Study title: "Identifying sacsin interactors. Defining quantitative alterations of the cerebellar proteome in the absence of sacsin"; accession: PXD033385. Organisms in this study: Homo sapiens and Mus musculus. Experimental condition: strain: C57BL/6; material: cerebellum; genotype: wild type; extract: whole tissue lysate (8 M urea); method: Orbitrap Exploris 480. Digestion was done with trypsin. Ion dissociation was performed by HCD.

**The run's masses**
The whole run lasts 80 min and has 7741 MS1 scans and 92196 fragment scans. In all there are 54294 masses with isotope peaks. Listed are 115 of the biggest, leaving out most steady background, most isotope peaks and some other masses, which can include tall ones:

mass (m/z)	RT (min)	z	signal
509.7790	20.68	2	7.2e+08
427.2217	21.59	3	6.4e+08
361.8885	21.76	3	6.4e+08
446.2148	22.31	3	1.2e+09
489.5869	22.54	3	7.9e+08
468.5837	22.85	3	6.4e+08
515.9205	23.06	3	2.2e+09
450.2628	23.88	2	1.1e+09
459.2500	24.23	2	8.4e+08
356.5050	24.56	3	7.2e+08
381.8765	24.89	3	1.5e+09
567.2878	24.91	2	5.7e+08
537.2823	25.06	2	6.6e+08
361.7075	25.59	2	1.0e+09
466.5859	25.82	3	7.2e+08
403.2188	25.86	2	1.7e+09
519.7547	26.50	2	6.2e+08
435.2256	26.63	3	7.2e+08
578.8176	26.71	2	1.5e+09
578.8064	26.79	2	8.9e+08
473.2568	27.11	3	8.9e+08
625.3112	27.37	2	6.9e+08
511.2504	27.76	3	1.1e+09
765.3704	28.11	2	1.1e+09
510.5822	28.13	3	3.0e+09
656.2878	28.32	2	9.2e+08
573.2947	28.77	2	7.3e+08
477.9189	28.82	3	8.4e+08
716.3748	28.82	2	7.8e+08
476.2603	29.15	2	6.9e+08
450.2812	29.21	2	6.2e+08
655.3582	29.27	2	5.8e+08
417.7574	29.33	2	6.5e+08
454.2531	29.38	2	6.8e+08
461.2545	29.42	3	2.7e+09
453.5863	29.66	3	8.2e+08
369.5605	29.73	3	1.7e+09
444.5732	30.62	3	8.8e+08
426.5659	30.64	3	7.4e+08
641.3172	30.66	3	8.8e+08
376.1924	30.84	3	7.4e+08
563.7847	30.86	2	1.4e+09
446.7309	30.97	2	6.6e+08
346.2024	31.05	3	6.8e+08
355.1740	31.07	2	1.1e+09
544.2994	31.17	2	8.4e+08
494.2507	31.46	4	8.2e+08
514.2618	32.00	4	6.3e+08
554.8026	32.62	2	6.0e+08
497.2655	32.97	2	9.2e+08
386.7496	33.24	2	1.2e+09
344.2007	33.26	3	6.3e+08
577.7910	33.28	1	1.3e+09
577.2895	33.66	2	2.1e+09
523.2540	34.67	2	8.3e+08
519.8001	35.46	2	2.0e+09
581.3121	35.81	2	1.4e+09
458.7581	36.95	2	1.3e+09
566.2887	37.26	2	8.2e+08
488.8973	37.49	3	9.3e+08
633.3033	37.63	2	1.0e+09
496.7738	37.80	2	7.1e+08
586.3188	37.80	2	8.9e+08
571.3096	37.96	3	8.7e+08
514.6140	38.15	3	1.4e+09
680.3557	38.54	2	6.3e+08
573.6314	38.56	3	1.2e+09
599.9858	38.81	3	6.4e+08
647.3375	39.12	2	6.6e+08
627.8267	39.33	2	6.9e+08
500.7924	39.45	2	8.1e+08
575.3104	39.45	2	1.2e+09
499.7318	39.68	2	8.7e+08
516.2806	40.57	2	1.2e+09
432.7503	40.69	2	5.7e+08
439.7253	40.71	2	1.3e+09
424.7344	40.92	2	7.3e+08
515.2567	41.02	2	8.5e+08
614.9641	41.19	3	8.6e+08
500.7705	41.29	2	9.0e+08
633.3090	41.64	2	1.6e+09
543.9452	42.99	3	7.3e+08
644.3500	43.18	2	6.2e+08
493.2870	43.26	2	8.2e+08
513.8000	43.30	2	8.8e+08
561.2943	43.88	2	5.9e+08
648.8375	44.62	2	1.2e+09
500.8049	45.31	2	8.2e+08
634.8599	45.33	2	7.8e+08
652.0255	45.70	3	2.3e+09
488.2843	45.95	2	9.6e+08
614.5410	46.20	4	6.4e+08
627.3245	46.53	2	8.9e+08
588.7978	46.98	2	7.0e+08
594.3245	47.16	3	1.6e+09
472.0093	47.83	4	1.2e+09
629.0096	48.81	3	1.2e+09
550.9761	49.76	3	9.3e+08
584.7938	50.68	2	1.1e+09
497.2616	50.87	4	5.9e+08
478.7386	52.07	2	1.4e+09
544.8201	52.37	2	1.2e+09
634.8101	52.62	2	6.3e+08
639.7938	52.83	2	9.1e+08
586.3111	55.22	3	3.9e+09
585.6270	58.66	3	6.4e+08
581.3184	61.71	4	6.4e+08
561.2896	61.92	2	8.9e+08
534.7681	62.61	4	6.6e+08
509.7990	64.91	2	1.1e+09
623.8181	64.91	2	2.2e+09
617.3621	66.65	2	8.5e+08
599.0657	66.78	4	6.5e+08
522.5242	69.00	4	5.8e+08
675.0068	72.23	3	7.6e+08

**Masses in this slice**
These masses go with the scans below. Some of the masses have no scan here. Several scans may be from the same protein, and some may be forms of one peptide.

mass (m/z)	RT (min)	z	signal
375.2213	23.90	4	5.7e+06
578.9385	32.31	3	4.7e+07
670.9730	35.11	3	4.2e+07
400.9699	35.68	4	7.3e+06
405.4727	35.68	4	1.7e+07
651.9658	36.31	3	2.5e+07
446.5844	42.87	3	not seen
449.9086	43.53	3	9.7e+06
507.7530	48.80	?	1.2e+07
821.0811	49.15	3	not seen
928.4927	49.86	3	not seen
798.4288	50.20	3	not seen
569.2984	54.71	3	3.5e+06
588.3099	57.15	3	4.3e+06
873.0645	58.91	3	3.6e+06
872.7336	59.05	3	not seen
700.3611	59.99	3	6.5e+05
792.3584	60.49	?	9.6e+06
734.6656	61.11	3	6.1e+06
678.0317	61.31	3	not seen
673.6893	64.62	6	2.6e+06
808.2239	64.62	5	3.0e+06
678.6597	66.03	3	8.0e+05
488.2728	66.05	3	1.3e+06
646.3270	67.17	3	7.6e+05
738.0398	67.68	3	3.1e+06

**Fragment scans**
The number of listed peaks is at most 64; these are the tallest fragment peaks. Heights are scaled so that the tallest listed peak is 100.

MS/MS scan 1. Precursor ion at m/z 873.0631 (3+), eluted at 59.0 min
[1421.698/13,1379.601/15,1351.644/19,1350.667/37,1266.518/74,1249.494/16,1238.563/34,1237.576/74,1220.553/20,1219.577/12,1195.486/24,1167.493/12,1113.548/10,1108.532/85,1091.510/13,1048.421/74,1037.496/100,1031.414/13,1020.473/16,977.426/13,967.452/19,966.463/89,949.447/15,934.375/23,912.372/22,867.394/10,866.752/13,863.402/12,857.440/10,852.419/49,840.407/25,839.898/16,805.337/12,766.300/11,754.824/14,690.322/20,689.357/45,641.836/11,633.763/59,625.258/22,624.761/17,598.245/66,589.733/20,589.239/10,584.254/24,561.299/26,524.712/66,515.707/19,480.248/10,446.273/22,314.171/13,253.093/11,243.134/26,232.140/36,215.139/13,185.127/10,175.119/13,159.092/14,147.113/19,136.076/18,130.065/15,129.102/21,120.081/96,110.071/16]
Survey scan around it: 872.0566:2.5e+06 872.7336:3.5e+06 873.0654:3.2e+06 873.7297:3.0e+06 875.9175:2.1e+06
Sequence: QMREMEENFALEAANYQDTIGR picked at isotope +1
P(correct): 90%
Not ruled out: none close
Assignments:
- y_1, 175.119
- y_2, 232.140
- y_4, 446.273
- y_5, 561.299
- y_6, 689.357
- y_7, 852.419
- y_8, 966.463
- y_9, 1037.496
- y_10, 1108.532
- y_11, 1237.576
- y_12, 1350.667
- y_13, 1421.698
- b_6, 805.337
- b_7, 934.375
- b_8, 1048.421
- b_8^2+, 524.712
- b_9, 1195.486
- b_9^2+, 598.245
- b_10, 1266.518
- b_10^2+, 633.763
- b_11, 1379.601
- b_12^2+, 754.824
- y_8-NH3, 949.447
- y_9-NH3, 1020.473
- y_10-NH3, 1091.510
- y_11-H2O, 1219.577
- y_11-NH3, 1220.553
- b_8-H2O^2+, 515.707
- b_9-H2O^2+, 589.239
- b_9-NH3^2+, 589.733
- b_10-NH3, 1249.494
- b_10-H2O^2+, 624.761
- b_10-NH3^2+, 625.258
- a_9, 1167.493
- int. AL, 185.127
- int. TI, 215.139
- int. LE, 243.134
- int. ALE, 314.171
- F immonium, 120.081
- Y immonium, 136.076

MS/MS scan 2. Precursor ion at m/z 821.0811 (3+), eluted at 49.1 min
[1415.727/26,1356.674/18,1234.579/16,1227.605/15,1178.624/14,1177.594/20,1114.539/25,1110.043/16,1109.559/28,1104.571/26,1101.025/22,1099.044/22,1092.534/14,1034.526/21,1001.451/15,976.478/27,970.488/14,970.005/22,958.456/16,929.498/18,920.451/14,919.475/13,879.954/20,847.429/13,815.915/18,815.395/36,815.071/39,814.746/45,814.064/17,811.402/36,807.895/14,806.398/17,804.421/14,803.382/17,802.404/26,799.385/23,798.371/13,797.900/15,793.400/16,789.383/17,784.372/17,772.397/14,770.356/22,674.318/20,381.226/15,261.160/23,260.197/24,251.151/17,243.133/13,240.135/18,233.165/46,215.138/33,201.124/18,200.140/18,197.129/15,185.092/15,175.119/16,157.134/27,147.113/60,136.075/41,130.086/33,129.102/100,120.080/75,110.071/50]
Sequence: ELNAC[Carbamidomethyl]REQLLEKEEEISELK picked at isotope +1
P(correct): 90%
Not ruled out: none close
Assignments:
- y_1, 147.113
- y_2, 260.197
- y_7, 847.429
- y_8, 976.478
- y_9, 1104.571
- y_18^2+, 1109.559
- b_2, 243.133
- b_8, 1001.451
- b_9, 1114.539
- b_10, 1227.605
- b_11, 1356.674
- b_18^2+, 1101.025
- y_1-H2O, 129.102
- y_1-NH3, 130.086
- y_8-H2O, 958.456
- a_2, 215.138
- precursor-H2O^3+, 814.746
- precursor-NH3^3+, 815.071

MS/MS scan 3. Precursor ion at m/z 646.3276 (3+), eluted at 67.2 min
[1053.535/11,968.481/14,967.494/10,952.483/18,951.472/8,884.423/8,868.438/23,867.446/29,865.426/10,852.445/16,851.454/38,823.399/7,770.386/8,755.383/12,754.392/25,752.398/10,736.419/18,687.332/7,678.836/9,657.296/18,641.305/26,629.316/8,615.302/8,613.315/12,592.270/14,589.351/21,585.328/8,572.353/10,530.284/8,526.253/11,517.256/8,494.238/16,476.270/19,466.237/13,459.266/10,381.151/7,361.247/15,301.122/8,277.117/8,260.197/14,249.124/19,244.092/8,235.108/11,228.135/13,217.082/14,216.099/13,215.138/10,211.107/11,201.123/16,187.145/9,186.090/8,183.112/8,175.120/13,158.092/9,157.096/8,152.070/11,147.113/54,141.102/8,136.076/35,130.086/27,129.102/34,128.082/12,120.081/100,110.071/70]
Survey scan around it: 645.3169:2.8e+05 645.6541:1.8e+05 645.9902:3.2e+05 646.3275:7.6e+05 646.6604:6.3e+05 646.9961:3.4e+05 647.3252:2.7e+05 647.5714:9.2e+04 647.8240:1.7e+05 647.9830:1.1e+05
Sequence: LNEH[Oxidation]FLNTTDFLDTIK
P(correct): 45%
Not ruled out: none close
Assignments:
- y_1, 147.113
- y_2, 260.197
- y_3, 361.247
- y_4, 476.270
- y_5, 589.351
- y_6, 736.419
- y_7, 851.454
- y_8, 952.483
- y_9, 1053.535
- b_2, 228.135
- b_5, 657.296
- b_6, 770.386
- b_7, 884.423
- y_1-H2O, 129.102
- y_1-NH3, 130.086
- b_2-NH3, 211.107
- b_10-H2O^2+, 592.270
- int. TI-CO, 187.145
- int. TI, 215.138
- int. NT, 216.099
- int. TD, 217.082
- int. NE, 244.092
- H immonium, 110.071
- F immonium, 120.081

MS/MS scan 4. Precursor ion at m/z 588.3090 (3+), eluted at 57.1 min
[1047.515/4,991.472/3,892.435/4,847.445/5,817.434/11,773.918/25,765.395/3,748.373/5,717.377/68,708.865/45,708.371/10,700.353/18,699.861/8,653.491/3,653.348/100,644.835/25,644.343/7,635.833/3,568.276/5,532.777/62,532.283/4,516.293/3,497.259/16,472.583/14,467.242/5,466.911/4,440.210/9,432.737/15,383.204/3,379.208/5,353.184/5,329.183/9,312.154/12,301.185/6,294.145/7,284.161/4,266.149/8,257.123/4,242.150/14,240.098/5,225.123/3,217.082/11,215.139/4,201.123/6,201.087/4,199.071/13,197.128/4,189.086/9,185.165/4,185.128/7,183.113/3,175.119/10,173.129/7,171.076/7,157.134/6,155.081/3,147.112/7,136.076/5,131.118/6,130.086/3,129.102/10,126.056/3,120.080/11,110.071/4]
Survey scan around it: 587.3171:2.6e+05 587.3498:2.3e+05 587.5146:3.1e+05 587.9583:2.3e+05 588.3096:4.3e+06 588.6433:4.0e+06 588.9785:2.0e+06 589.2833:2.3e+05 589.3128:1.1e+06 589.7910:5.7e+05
Sequence: ESLQQLAEVTREGFR
P(correct): 99%
Not ruled out: none close
Assignments:
- y_1, 175.119
- y_3, 379.208
- y_6, 765.395
- y_6^2+, 383.204
- y_7^2+, 432.737
- y_8^2+, 497.259
- y_9^2+, 532.777
- y_11^2+, 653.348
- y_12^2+, 717.377
- y_13^2+, 773.918
- y_14^2+, 817.434
- b_2, 217.082
- y_6-NH3, 748.373
- y_7-NH3, 847.445
- y_9-NH3, 1047.515
- y_11-H2O^2+, 644.343
- y_11-NH3^2+, 644.835
- y_12-H2O^2+, 708.371
- y_12-NH3^2+, 708.865
- b_2-H2O, 199.071
- b_3-H2O, 312.154
- b_4-H2O, 440.210
- b_5-H2O, 568.276
- a_2, 189.086
- int. LA-CO, 157.134
- int. SL-CO, 173.129
- int. SL-H2O, 183.113
- int. LA, 185.128
- int. AE, 201.087
- int. SL, 201.123
- int. LQ, 242.150
- int. QQ, 257.123
- int. SLQ, 329.183
- F immonium, 120.080

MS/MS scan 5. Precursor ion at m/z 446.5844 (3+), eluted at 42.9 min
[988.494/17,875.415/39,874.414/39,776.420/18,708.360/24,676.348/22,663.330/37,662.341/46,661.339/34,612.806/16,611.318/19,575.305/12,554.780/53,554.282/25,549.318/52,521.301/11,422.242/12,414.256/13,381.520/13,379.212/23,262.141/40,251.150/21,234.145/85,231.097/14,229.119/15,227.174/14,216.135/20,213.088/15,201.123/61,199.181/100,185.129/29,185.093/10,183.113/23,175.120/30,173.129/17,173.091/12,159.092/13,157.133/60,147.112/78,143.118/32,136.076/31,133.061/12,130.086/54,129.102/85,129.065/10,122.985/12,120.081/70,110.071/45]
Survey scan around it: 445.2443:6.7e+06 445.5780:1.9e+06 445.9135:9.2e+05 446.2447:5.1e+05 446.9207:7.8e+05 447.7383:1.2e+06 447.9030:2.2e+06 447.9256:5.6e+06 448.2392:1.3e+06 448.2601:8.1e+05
Sequence: HLAGLGLTEAIDK
P(correct): 95%
Not ruled out: none close
Assignments:
- y_1, 147.112
- y_2, 262.141
- y_5, 575.305
- y_6, 676.348
- b_2, 251.150
- b_4, 379.212
- b_6, 549.318
- y_1-H2O, 129.102
- y_1-NH3, 130.086
- H immonium, 110.071

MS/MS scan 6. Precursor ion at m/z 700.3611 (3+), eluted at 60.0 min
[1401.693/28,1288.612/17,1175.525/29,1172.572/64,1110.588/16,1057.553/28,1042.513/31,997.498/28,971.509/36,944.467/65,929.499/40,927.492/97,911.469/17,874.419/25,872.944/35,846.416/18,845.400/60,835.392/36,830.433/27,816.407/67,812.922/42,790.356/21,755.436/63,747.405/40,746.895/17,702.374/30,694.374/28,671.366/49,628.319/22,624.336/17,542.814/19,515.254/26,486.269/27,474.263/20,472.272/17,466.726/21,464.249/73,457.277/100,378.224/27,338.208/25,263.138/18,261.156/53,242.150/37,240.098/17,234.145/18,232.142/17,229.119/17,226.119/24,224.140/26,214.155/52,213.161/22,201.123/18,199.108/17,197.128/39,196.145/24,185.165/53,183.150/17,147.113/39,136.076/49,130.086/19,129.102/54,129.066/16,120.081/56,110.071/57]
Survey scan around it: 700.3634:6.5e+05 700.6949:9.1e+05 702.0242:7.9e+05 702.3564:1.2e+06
Sequence: DLFSRSEPPVSEPLDVVGR
P(correct): 90%
Not ruled out: none close
Assignments:
- y_2, 232.142
- y_7, 755.436
- y_7^2+, 378.224
- y_9, 971.509
- y_9^2+, 486.269
- b_2, 229.119
- b_7, 835.392
- b_8^2+, 466.726
- b_9^2+, 515.254
- y_12-NH3^2+, 624.336
- a_2, 201.123
- precursor-H2O^3+, 694.374
- F immonium, 120.081

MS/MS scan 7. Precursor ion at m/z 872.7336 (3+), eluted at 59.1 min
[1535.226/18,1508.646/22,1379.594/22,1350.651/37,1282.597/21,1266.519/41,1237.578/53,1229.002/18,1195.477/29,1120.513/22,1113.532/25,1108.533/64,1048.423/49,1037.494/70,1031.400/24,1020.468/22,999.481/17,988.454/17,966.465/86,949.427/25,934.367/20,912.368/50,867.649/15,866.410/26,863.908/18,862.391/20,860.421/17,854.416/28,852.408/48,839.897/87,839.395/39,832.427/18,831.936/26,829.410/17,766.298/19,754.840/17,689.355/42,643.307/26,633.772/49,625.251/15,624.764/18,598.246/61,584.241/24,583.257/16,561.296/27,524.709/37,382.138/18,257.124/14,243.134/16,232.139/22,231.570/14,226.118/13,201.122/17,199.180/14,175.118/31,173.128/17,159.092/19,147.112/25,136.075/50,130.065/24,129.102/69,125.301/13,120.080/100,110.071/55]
Sequence: QMREMEENFALEAANYQDTIGR
P(correct): 99%
Not ruled out: none close
Assignments:
- y_1, 175.118
- y_2, 232.139
- y_5, 561.296
- y_6, 689.355
- y_7, 852.408
- y_8, 966.465
- y_9, 1037.494
- y_10, 1108.533
- y_11, 1237.578
- y_12, 1350.651
- b_7, 934.367
- b_8, 1048.423
- b_8^2+, 524.709
- b_9, 1195.477
- b_9^2+, 598.246
- b_10, 1266.519
- b_10^2+, 633.772
- b_11, 1379.594
- b_12, 1508.646
- b_12^2+, 754.840
- y_8-NH3, 949.427
- y_9-NH3, 1020.468
- b_8-NH3, 1031.400
- b_10-H2O^2+, 624.764
- b_10-NH3^2+, 625.251
- int. LE, 243.134
- int. AAN, 257.124
- F immonium, 120.080
- Y immonium, 136.075

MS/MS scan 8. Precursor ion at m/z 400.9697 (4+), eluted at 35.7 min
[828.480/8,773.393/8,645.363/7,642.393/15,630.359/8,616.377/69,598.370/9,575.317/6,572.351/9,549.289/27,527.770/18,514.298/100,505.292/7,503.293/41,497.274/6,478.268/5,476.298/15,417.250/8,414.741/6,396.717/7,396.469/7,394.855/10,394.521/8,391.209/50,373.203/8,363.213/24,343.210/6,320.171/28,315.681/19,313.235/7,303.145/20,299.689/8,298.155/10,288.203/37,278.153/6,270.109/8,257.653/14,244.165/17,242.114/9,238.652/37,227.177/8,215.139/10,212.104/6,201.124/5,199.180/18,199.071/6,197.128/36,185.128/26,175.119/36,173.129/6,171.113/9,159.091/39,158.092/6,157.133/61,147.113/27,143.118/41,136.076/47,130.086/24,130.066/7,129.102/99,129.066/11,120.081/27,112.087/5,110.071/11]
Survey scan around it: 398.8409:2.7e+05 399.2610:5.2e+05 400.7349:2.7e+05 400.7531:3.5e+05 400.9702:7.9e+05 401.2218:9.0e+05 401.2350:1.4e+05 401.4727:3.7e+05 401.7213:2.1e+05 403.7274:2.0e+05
Sequence: YRALAS[Dehydrated]EWKPEIR
P(correct): 55%
Not ruled out: YRALASE[Dehydrated]WKPEIR, probability 35%
The site of the modification is ambiguous.
Assignments, taking the likeliest candidate:
- y_1, 175.119
- y_2, 288.203
- y_3, 417.250
- y_4, 514.298
- y_4^2+, 257.653
- y_5, 642.393
- y_6, 828.480
- y_6^2+, 414.741
- y_9^2+, 549.289
- b_2, 320.171
- b_3, 391.209
- b_7, 773.393
- y_1-NH3, 158.092
- y_4-NH3, 497.274
- b_2-NH3, 303.145
- a_3, 363.213
- precursor-H2O^4+, 396.469
- precursor-NH3^4+, 396.717
- int. AS[Dehydrated]E, 270.109
- R-NH3 immonium, 112.087
- Y immonium, 136.076
- W immonium, 159.091

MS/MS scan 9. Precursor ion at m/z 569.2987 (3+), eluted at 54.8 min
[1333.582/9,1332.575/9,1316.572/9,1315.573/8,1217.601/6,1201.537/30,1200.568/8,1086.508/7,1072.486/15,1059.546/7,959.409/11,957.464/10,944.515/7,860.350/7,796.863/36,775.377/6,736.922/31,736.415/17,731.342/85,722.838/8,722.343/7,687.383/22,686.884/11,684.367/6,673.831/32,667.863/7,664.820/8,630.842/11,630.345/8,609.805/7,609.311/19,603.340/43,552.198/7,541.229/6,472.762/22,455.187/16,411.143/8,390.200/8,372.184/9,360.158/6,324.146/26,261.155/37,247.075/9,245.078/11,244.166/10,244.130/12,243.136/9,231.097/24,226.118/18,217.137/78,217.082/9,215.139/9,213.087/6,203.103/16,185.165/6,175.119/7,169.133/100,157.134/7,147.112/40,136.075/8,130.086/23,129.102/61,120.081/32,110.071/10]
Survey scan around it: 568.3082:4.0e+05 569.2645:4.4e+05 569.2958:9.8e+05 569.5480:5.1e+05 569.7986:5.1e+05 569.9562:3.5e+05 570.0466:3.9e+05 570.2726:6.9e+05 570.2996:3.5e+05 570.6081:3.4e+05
Sequence: EELEPMVFREVTVK
P(correct): 60%
Not ruled out: none close
Assignments:
- y_1, 147.112
- y_10^2+, 603.340
- y_11^2+, 667.863
- y_1-H2O, 129.102
- y_1-NH3, 130.086
- y_4-NH3^2+, 215.139
- b_12-NH3^2+, 722.343
- a_2, 231.097
- F immonium, 120.081

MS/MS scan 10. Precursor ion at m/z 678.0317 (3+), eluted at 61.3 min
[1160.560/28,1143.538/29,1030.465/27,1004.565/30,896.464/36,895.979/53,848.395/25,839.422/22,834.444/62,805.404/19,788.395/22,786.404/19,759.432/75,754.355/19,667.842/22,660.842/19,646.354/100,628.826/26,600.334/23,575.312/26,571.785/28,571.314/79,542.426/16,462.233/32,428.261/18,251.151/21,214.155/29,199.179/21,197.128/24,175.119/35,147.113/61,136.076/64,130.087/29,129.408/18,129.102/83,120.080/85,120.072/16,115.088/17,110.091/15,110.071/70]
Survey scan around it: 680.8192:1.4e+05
Sequence: QILEREYNNLLALGTER
P(correct): 99%
Not ruled out: none close
Assignments:
- y_1, 175.119
- y_4, 462.233
- y_5, 575.312
- y_6, 646.354
- y_7, 759.432
- y_14^2+, 839.422
- y_15^2+, 895.979
- b_9, 1160.560
- b_9-NH3, 1143.538
- b_9-H2O^2+, 571.785
- b_10-NH3^2+, 628.826
- a_2, 214.155
- Y immonium, 136.076

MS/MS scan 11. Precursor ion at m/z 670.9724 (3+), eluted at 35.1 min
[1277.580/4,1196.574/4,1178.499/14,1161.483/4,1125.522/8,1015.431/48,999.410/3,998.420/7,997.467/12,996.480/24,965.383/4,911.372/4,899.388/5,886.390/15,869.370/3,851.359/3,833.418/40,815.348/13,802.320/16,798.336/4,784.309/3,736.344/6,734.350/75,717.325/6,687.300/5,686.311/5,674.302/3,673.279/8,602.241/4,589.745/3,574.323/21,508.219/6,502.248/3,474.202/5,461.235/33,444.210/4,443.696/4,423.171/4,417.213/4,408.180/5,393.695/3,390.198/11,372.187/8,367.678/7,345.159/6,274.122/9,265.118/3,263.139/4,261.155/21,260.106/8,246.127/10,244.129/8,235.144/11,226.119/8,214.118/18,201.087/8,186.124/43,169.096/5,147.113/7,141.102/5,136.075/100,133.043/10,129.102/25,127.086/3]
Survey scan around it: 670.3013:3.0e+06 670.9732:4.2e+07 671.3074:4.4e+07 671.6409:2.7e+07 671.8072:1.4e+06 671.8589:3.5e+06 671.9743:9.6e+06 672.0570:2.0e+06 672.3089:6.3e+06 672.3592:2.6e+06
Sequence: NVDKNDEAEYVC[Carbamidomethyl]IAENK
P(correct): 99%
Not ruled out: none close
Assignments:
- y_1, 147.113
- y_2, 261.155
- y_3, 390.198
- y_4, 461.235
- y_5, 574.323
- y_6, 734.350
- y_6^2+, 367.678
- y_7, 833.418
- y_7^2+, 417.213
- y_8, 996.480
- y_9, 1125.522
- b_2, 214.118
- b_6, 686.311
- b_7, 815.348
- b_7^2+, 408.180
- b_8, 886.390
- b_8^2+, 443.696
- b_9, 1015.431
- b_9^2+, 508.219
- b_10, 1178.499
- b_10^2+, 589.745
- y_1-H2O, 129.102
- y_2-NH3, 244.129
- y_3-H2O, 372.187
- y_4-NH3, 444.210
- y_6-NH3, 717.325
- b_8-NH3, 869.370
- a_2, 186.124
- int. EA, 201.087
- int. YV-CO, 235.144
- int. C[Carbamidomethyl]I-CO, 246.127
- int. VC[Carbamidomethyl], 260.106
- int. YV, 263.139
- int. C[Carbamidomethyl]I, 274.122
- int. C[Carbamidomethyl]IA, 345.159
- int. YVC[Carbamidomethyl], 423.171
- int. C[Carbamidomethyl]IAE, 474.202
- C(cam) immonium, 133.043
- Y immonium, 136.075

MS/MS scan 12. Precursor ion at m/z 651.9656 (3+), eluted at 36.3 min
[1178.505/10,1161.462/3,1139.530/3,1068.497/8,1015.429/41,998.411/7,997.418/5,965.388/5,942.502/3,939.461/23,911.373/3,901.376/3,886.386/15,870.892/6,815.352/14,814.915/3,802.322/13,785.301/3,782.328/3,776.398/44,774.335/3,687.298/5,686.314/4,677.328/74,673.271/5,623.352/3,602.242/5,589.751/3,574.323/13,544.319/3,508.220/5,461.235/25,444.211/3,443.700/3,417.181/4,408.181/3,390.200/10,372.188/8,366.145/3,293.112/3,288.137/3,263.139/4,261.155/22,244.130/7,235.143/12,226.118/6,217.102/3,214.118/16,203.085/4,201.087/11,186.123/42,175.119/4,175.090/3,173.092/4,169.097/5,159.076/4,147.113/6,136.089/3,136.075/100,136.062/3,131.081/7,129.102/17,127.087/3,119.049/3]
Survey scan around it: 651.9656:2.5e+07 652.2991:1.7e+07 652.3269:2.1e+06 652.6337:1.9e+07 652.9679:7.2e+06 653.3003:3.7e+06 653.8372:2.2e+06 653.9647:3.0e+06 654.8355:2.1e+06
Against scan 11, the neutral mass is about 57.02 Da lighter. Recurring here: that scan's b_9^2+, b_10, b_10^2+, y_1, y_2, y_3, y_4 and y_5. Shifted by that mass: scan 11's y_6 to 677.328, y_7 to 776.398, y_8 to 939.461, y_9 to 1068.497.
Sequence: NVDKNDEAEYVCIAENK
P(correct): 99%
Not ruled out: none close
Assignments:
- y_1, 147.113
- y_2, 261.155
- y_2^2+, 131.081
- y_3, 390.200
- y_4, 461.235
- y_5, 574.323
- y_6, 677.328
- y_7, 776.398
- y_8, 939.461
- y_9, 1068.497
- y_10, 1139.530
- y_15^2+, 870.892
- b_2, 214.118
- b_6, 686.314
- b_7, 815.352
- b_7^2+, 408.181
- b_8, 886.386
- b_8^2+, 443.700
- b_9, 1015.429
- b_9^2+, 508.220
- b_10, 1178.505
- b_10^2+, 589.751
- y_1-H2O, 129.102
- y_2-NH3, 244.130
- y_3-H2O, 372.188
- y_4-NH3, 444.211
- b_9-H2O, 997.418
- b_9-NH3, 998.411
- b_10-NH3, 1161.462
- b_14-NH3^2+, 774.335
- a_2, 186.123
- int. EA-CO, 173.092
- int. VC-CO, 175.090
- int. EA, 201.087
- int. VC, 203.085
- int. CI, 217.102
- int. YV-CO, 235.143
- int. YV, 263.139
- int. CIA, 288.137
- int. EY, 293.112
- int. CIAE, 417.181
- Y immonium, 136.075

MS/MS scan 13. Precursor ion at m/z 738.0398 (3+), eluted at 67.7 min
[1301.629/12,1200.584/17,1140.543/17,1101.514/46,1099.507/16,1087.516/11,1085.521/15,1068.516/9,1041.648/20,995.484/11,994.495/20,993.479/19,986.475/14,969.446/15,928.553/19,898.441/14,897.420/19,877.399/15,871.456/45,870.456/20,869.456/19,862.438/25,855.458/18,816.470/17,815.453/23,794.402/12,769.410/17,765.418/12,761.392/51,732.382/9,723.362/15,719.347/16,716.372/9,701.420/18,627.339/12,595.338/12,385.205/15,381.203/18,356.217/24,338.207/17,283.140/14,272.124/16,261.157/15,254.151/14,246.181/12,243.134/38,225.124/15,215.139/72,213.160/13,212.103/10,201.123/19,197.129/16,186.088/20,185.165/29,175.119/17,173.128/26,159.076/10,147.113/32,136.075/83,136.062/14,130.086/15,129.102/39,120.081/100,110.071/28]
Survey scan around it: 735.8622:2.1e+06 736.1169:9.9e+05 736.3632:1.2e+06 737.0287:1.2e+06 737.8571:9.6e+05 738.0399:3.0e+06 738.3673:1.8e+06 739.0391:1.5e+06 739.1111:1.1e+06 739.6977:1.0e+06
Sequence: EILVGDVGQTVDDP[Oxidation]YTTFVK
P(correct): 70%
Not ruled out: none close
Assignments:
- y_1, 147.113
- y_2, 246.181
- y_3^2+, 197.129
- y_5, 595.338
- y_7, 871.456
- y_8, 986.475
- y_9, 1101.514
- y_10, 1200.584
- y_11, 1301.629
- b_2, 243.134
- b_3, 356.217
- b_6, 627.339
- y_1-H2O, 129.102
- y_1-NH3, 130.086
- y_8-NH3, 969.446
- b_2-H2O, 225.124
- b_3-H2O, 338.207
- b_8-H2O, 765.418
- a_2, 215.139
- int. TV-CO, 173.128
- int. LV-CO, 185.165
- int. GQ, 186.088
- int. TV, 201.123
- int. LV, 213.160
- int. VGD, 272.124
- int. LVGD, 385.205
- F immonium, 120.081
- Y immonium, 136.075

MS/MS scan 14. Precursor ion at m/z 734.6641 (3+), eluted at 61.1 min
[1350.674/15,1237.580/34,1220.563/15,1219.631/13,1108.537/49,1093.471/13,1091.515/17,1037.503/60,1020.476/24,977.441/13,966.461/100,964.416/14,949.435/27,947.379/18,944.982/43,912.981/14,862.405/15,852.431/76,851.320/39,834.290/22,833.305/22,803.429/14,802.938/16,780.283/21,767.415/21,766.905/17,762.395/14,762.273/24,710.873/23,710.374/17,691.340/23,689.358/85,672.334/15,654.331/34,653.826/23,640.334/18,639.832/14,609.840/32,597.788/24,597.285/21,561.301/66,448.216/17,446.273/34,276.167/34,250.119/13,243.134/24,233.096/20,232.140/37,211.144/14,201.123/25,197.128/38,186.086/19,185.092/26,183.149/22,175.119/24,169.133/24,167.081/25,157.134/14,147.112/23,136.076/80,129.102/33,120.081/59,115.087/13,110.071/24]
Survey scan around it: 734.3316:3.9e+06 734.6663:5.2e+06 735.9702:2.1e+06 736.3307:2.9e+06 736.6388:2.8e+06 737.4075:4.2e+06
Sequence: EMEENFALEAANYQDTIGR picked at isotope +1
P(correct): 90%
Not ruled out: none close
Assignments:
- y_1, 175.119
- y_2, 232.140
- y_4, 446.273
- y_5, 561.301
- y_6, 689.358
- y_7, 852.431
- y_8, 966.461
- y_9, 1037.503
- y_10, 1108.537
- y_11, 1237.580
- y_12, 1350.674
- b_6, 780.283
- b_7, 851.320
- b_8, 964.416
- b_9, 1093.471
- y_6-NH3, 672.334
- y_8-NH3, 949.435
- y_9-NH3, 1020.476
- y_10-NH3, 1091.515
- y_11-NH3, 1220.563
- b_6-H2O, 762.273
- b_7-H2O, 833.305
- b_7-NH3, 834.290
- b_8-NH3, 947.379
- a_2, 233.096
- int. AN, 186.086
- int. LE, 243.134
- F immonium, 120.081
- Y immonium, 136.076

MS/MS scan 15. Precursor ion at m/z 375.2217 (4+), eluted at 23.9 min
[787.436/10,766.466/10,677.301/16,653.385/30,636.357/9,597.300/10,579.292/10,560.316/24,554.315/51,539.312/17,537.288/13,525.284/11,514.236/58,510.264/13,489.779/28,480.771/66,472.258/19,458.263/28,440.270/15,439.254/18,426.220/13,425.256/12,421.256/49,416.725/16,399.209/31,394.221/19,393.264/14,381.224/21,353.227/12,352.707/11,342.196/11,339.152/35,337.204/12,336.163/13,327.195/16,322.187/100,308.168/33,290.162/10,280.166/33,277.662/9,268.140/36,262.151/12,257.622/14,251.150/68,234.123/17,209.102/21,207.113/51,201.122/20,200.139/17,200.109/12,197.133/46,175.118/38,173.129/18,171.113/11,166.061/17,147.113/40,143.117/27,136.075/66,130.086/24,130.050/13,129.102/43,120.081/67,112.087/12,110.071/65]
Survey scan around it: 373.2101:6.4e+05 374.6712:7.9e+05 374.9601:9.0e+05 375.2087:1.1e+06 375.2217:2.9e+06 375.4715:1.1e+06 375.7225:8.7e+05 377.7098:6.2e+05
Sequence: LHAVVET[Dehydrated]LVNHRK
P(correct): 85%
Not ruled out: none close
Assignments:
- y_1, 147.113
- y_3, 440.270
- y_4, 554.315
- y_4^2+, 277.662
- y_5, 653.385
- y_5^2+, 327.195
- y_6, 766.466
- y_7^2+, 425.256
- y_8^2+, 489.779
- y_9^2+, 539.312
- b_2, 251.150
- b_3, 322.187
- b_4, 421.256
- y_1-H2O, 129.102
- y_1-NH3, 130.086
- y_4-NH3, 537.288
- y_5-NH3, 636.357
- y_8-H2O^2+, 480.771
- H immonium, 110.071
- R-NH3 immonium, 112.087

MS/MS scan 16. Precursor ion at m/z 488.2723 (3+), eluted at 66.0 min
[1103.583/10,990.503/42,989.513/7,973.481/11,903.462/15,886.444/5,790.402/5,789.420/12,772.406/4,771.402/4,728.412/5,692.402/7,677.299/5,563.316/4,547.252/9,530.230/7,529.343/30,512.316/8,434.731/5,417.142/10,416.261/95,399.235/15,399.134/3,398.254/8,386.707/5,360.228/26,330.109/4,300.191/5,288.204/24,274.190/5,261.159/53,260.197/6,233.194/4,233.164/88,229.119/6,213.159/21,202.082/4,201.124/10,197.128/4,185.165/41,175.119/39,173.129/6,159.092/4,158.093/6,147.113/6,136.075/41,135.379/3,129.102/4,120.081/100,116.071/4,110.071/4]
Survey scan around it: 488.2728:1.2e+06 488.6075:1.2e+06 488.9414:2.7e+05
Sequence: FIVLSNN[Ammonia-loss]YLQIR
P(correct): 65%
Not ruled out: FIVLSN[Ammonia-loss]NYLQIR, probability 10%
The site of the modification is ambiguous.
Assignments, taking the likeliest candidate:
- y_1, 175.119
- y_2, 288.204
- y_3, 416.261
- y_4, 529.343
- y_5, 692.402
- y_6, 789.420
- y_7, 903.462
- y_8, 990.503
- y_9, 1103.583
- b_2, 261.159
- b_3, 360.228
- b_7, 771.402
- y_1-NH3, 158.093
- y_3-NH3, 399.235
- y_4-NH3, 512.316
- y_6-NH3, 772.406
- y_6-NH3^2+, 386.707
- y_7-NH3, 886.444
- y_8-NH3, 973.481
- a_2, 233.164
- int. LS-CO, 173.129
- int. IV-CO, 185.165
- int. LS, 201.124
- int. SN, 202.082
- int. IV, 213.159
- int. VLS, 300.191
- F immonium, 120.081
- Y immonium, 136.075

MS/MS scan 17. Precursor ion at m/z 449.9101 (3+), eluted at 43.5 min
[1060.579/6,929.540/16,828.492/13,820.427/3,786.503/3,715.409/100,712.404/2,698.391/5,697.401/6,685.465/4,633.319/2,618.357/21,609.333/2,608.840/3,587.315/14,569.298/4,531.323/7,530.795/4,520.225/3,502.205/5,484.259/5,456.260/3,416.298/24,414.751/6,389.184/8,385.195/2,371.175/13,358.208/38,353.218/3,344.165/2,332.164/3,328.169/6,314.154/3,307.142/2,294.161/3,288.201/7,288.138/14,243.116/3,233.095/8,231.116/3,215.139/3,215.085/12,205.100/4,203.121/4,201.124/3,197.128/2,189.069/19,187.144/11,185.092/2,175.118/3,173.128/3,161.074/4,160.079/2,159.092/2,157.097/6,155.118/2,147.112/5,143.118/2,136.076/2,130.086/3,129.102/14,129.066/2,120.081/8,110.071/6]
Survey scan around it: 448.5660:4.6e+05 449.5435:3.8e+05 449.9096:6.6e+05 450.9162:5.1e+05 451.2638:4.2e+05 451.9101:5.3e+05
Sequence: MGVMTLPSDLRK
P(correct): 99%
Not ruled out: none close
Assignments:
- y_1, 147.112
- y_3, 416.298
- y_4, 531.323
- y_5, 618.357
- y_6, 715.409
- y_6^2+, 358.208
- y_7, 828.492
- y_7^2+, 414.751
- y_8, 929.540
- y_9, 1060.579
- y_9^2+, 530.795
- y_11^2+, 608.840
- b_2, 189.069
- b_3, 288.138
- b_5, 520.225
- y_1-H2O, 129.102
- y_1-NH3, 130.086
- y_6-H2O, 697.401
- a_2, 161.074
- int. GV, 157.097
- int. PS, 185.092
- int. TL-CO, 187.144
- int. TL-H2O, 197.128
- int. VM-CO, 203.121
- int. MT-CO, 205.100
- int. MT-H2O, 215.085
- int. TL, 215.139
- int. VM, 231.116
- int. MT, 233.095
- int. VMT-H2O, 314.154
- int. VMT, 332.164
- int. GVMT, 389.184

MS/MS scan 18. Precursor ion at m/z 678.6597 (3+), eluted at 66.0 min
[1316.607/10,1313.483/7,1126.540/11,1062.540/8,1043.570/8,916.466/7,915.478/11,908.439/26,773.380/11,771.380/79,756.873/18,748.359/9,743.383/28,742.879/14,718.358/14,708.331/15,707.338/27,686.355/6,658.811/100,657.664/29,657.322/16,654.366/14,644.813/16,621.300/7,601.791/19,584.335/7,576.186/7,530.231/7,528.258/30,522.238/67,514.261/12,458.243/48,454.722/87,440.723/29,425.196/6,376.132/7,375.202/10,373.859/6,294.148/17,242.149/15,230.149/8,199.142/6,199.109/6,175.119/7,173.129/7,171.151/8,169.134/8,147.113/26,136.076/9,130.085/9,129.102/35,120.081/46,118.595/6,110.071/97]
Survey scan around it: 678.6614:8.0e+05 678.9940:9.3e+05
Sequence: [Gln->pyro-Glu]-QDRFAGLHFFNPVPMM[Oxidation]K
P(correct): 95%
Not ruled out: none close
Assignments:
- y_1, 147.113
- y_2, 294.148
- y_3, 425.196
- y_4, 522.238
- y_5, 621.300
- y_6, 718.358
- y_9, 1126.540
- b_4, 530.231
- b_7, 771.380
- b_8, 908.439
- b_8^2+, 454.722
- b_9^2+, 528.258
- b_10^2+, 601.791
- b_11, 1316.607
- b_11^2+, 658.811
- b_12^2+, 707.338
- b_13^2+, 756.873
- y_1-H2O, 129.102
- y_1-NH3, 130.085
- y_2-CH4SO, 230.149
- y_4-CH4SO, 458.243
- y_6-CH4SO, 654.366
- y_8-CH4SO, 915.478
- y_9-CH4SO, 1062.540
- b_13-NH3^2+, 748.359
- a_7, 743.383
- int. AGL, 242.149
- int. PMM[Oxidation], 376.132
- H immonium, 110.071
- F immonium, 120.081

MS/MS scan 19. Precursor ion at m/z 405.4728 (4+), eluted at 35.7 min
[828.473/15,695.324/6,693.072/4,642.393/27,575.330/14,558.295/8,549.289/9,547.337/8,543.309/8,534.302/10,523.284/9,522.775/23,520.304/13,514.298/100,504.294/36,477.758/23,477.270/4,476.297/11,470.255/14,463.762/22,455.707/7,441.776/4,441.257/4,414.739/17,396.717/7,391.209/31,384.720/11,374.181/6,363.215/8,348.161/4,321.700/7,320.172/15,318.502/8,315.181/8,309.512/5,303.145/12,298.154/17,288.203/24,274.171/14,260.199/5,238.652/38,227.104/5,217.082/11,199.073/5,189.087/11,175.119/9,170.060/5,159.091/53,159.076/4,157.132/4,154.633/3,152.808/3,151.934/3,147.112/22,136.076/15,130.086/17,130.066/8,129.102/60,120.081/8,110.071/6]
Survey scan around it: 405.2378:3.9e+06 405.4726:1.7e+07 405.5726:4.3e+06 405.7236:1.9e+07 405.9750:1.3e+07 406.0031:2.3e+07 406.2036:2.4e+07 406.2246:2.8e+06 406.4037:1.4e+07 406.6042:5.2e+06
Sequence: YRALASEWKPEIR
P(correct): 99%
Not ruled out: none close
Assignments:
- y_1, 175.119
- y_2, 288.203
- y_4, 514.298
- y_5, 642.393
- y_5^2+, 321.700
- y_6, 828.473
- y_6^2+, 414.739
- y_8^2+, 522.775
- y_9^2+, 558.295
- b_2, 320.172
- b_3, 391.209
- b_4, 504.294
- b_5, 575.330
- y_7-H2O^2+, 470.255
- y_9-H2O^2+, 549.289
- b_2-NH3, 303.145
- b_3-NH3, 374.181
- a_3, 363.215
- a_4, 476.297
- a_5, 547.337
- int. AS, 159.076
- int. SE-CO, 189.087
- int. SE-H2O, 199.073
- int. SE, 217.082
- int. PE, 227.104
- int. WK, 315.181
- Y immonium, 136.076
- W immonium, 159.091

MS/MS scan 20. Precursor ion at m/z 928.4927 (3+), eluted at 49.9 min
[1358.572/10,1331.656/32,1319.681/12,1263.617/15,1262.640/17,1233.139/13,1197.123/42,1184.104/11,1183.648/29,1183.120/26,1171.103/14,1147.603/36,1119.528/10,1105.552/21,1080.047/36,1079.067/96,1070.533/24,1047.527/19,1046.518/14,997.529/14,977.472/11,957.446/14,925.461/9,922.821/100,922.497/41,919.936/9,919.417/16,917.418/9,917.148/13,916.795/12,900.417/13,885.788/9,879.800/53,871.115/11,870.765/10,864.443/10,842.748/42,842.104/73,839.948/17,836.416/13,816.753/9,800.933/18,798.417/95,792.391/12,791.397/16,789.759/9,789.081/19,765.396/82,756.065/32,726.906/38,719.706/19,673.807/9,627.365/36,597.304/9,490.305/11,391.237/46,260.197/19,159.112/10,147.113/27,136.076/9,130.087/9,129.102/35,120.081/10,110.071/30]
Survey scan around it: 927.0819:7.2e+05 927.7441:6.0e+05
Sequence: YRALASEWKPEIRLPSGSDHVMLK
P(correct): 90%
Not ruled out: none close
Assignments:
- y_1, 147.113
- y_2, 260.197
- y_3, 391.237
- y_4, 490.305
- y_5, 627.365
- y_10, 1070.533
- y_13^2+, 726.906
- y_15^2+, 839.948
- b_7, 791.397
- b_8, 977.472
- b_11, 1331.656
- b_13^2+, 800.933
- b_19^2+, 1079.067
- b_20^2+, 1147.603
- b_21^2+, 1197.123
- b_22^2+, 1262.640
- y_1-H2O, 129.102
- y_1-NH3, 130.087
- precursor-H2O^3+, 922.497
- precursor-NH3^3+, 922.821
- H immonium, 110.071
- Y immonium, 136.076

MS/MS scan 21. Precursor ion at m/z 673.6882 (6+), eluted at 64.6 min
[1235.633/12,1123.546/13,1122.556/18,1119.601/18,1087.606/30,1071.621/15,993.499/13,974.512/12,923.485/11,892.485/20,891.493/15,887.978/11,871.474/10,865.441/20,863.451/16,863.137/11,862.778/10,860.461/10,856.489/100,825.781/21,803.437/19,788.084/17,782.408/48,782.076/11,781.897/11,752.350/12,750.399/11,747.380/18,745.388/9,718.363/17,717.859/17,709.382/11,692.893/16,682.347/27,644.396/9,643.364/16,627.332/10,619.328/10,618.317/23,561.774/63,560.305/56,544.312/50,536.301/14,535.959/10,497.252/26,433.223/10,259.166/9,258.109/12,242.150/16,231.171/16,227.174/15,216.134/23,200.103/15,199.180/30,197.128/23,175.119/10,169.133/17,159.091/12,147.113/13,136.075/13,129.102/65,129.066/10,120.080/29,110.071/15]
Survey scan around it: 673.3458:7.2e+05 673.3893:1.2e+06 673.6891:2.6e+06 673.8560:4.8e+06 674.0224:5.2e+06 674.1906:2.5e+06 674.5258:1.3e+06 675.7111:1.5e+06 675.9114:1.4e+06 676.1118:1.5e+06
Sequence: KLHDEEIQELQAQIQEQHVQIDVDVSKPDLTAALR
P(correct): 99%
Not ruled out: none close
Assignments:
- y_1, 175.119
- y_6, 644.396
- y_8, 856.489
- y_10, 1071.621
- y_10^2+, 536.301
- y_12^2+, 643.364
- y_13^2+, 692.893
- y_14^2+, 750.399
- y_20^3+, 745.388
- y_21^3+, 788.084
- y_22^3+, 825.781
- b_6, 752.350
- b_7, 865.441
- b_7^2+, 433.223
- b_8, 993.499
- b_8^2+, 497.252
- b_9, 1122.556
- b_9^2+, 561.774
- b_10, 1235.633
- b_10^2+, 618.317
- b_11^2+, 682.347
- b_12^2+, 717.859
- b_13^2+, 781.897
- H immonium, 110.071
- b_12^2+ 13C, 718.363

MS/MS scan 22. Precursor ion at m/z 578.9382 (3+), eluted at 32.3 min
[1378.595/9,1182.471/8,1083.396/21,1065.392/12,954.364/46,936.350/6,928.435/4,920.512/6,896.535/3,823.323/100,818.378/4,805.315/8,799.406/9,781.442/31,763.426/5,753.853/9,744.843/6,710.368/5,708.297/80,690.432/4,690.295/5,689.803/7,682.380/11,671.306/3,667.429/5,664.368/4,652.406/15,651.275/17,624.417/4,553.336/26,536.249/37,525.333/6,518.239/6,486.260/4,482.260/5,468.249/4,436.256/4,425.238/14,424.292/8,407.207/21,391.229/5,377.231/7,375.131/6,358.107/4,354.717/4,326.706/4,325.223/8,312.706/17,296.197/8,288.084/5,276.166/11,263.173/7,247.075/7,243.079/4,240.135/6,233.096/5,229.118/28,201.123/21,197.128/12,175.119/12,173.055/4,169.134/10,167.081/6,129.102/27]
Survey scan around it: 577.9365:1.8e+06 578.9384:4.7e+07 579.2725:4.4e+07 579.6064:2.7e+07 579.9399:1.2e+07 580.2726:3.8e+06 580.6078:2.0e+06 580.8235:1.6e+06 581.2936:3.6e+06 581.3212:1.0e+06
Sequence: VEKPVVEMDGDEMTR
P(correct): 99%
Not ruled out: none close
Assignments:
- y_1, 175.119
- y_2, 276.166
- y_3, 407.207
- y_4, 536.249
- y_5, 651.275
- y_6, 708.297
- y_7, 823.323
- y_8, 954.364
- y_9, 1083.396
- y_10, 1182.471
- y_12, 1378.595
- y_12^2+, 689.803
- y_13^2+, 753.853
- y_14^2+, 818.378
- b_2, 229.118
- b_5, 553.336
- b_6, 652.406
- b_6^2+, 326.706
- b_7, 781.442
- b_7^2+, 391.229
- y_4-H2O, 518.239
- y_6-H2O, 690.295
- y_7-H2O, 805.315
- y_8-H2O, 936.350
- y_9-H2O, 1065.392
- y_13-H2O^2+, 744.843
- b_4-H2O, 436.256
- b_7-H2O, 763.426
- a_2, 201.123
- int. PV-CO, 169.134
- int. DG, 173.055
- int. PV, 197.128
- int. MT, 233.096
- int. MD, 247.075
- int. DGD, 288.084
- int. PVV, 296.197
- int. KPV, 325.223
- int. KPVV, 424.292
- int. PVVE, 425.238
- int. PVVEMD, 671.306

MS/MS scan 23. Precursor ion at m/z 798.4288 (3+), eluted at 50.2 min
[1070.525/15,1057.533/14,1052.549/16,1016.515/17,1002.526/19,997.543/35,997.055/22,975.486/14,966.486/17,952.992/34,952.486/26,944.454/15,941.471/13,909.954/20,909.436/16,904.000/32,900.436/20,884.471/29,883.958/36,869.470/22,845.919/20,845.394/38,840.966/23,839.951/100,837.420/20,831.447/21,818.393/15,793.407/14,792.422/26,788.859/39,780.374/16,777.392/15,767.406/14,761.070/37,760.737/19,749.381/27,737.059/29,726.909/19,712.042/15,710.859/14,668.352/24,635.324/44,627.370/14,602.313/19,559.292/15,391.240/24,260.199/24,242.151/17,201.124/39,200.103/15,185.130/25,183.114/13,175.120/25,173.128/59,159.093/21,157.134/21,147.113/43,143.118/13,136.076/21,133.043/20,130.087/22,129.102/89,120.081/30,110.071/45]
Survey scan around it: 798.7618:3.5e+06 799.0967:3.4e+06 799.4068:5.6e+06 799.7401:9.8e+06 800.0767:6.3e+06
Against scan 20, the neutral mass is about 390.19 Da lighter. Recurring here: scan 20's y_1, y_2, y_3, y_5, y_10, y_13^2+ and y_15^2+. Moved by the same mass, divided by the ion's charge: scan 20's b_11 to 941.471 (b_8 here), b_19^2+ to 883.958 (b_16^2+ here), b_20^2+ to 952.486 (b_17^2+ here).
Sequence: LASEWKPEIRLPSGSDHVMLK
P(correct): 99%
Not ruled out: none close
Assignments:
- y_1, 147.113
- y_2, 260.199
- y_3, 391.240
- y_5, 627.370
- y_10, 1070.525
- y_13^2+, 726.909
- y_15^2+, 839.951
- y_16^2+, 904.000
- y_17^2+, 997.055
- y_19^3+, 737.059
- y_20^3+, 760.737
- b_2, 185.130
- b_8, 941.471
- b_16^2+, 883.958
- b_17^2+, 952.486
- y_1-H2O, 129.102
- y_1-NH3, 130.087
- y_15-NH3^2+, 831.447
- y_18-H2O^2+, 1052.549
- a_2, 157.134
- precursor-H2O^3+, 792.422
- H immonium, 110.071
- W immonium, 159.093
- y_20^3+ 13C, 761.070
- b_17^2+ 13C, 952.992

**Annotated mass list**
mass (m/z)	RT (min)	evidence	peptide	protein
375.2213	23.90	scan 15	LHAVVET[Dehydrated]LVNHRK	Snx1
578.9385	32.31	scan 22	VEKPVVEMDGDEMTR	Idh2
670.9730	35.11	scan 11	NVDKNDEAEYVC[Carbamidomethyl]IAENK	Ncam1
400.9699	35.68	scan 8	YRALAS[Dehydrated]EWKPEIR (site uncertain)	Ncam1
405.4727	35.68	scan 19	YRALASEWKPEIR	Ncam1
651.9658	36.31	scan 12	NVDKNDEAEYVCIAENK	Ncam1
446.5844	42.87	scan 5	HLAGLGLTEAIDK	Serpinh1
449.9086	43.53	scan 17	MGVMTLPSDLRK	Ppfia2 (or a close relative)
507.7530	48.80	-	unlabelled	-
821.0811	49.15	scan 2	ELNAC[Carbamidomethyl]REQLLEKEEEISELK picked at isotope +1	Ppfia2
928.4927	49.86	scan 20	YRALASEWKPEIRLPSGSDHVMLK	Ncam1
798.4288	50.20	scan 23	LASEWKPEIRLPSGSDHVMLK	Ncam1
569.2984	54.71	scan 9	EELEPMVFREVTVK (uncertain)	Prep, if the peptide is right
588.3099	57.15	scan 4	ESLQQLAEVTREGFR	Prkcsh
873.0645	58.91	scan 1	QMREMEENFALEAANYQDTIGR picked at isotope +1	Vim
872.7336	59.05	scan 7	QMREMEENFALEAANYQDTIGR	Vim
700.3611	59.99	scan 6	DLFSRSEPPVSEPLDVVGR	Pacs1
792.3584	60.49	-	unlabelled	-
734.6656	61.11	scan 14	EMEENFALEAANYQDTIGR picked at isotope +1	Vim
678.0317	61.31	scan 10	QILEREYNNLLALGTER	Ppfia2
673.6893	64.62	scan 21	KLHDEEIQELQAQIQEQHVQIDVDVSKPDLTAALR	Vim
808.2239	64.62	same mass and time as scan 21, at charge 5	KLHDEEIQELQAQIQEQHVQIDVDVSKPDLTAALR	Vim
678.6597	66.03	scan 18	[Gln->pyro-Glu]-QDRFAGLHFFNPVPMM[Oxidation]K	Hadh
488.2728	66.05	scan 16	FIVLSNN[Ammonia-loss]YLQIR (uncertain)	Ncam1, if the peptide is right
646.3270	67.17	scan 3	LNEH[Oxidation]FLNTTDFLDTIK (only a guess)	Idh2, if the peptide is right
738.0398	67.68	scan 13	EILVGDVGQTVDDP[Oxidation]YTTFVK (uncertain)	Cfl1, if the peptide is right

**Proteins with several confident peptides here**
- Scans 1, 7, 14 and 21: 3 peptides of Vimentin (Vim, P20152). These scans cover residues 236-270 and 343-364 of its 466 residues.
- Scans 2, 10 and 17: 3 peptides of Liprin-alpha-2 (Ppfia2, Q8BSS9). These scans cover residues 109-128, 739-750 and 1165-1181 of its 1257 residues. 1 of the peptides could also come from a close relative.
- Scans 8, 11, 12, 19, 20 and 23: 4 peptides of Neural cell adhesion molecule 1 (Ncam1, P13595). These scans cover residues 277-293 and 639-662 of its 1115 residues. Scan 16 may belong here too.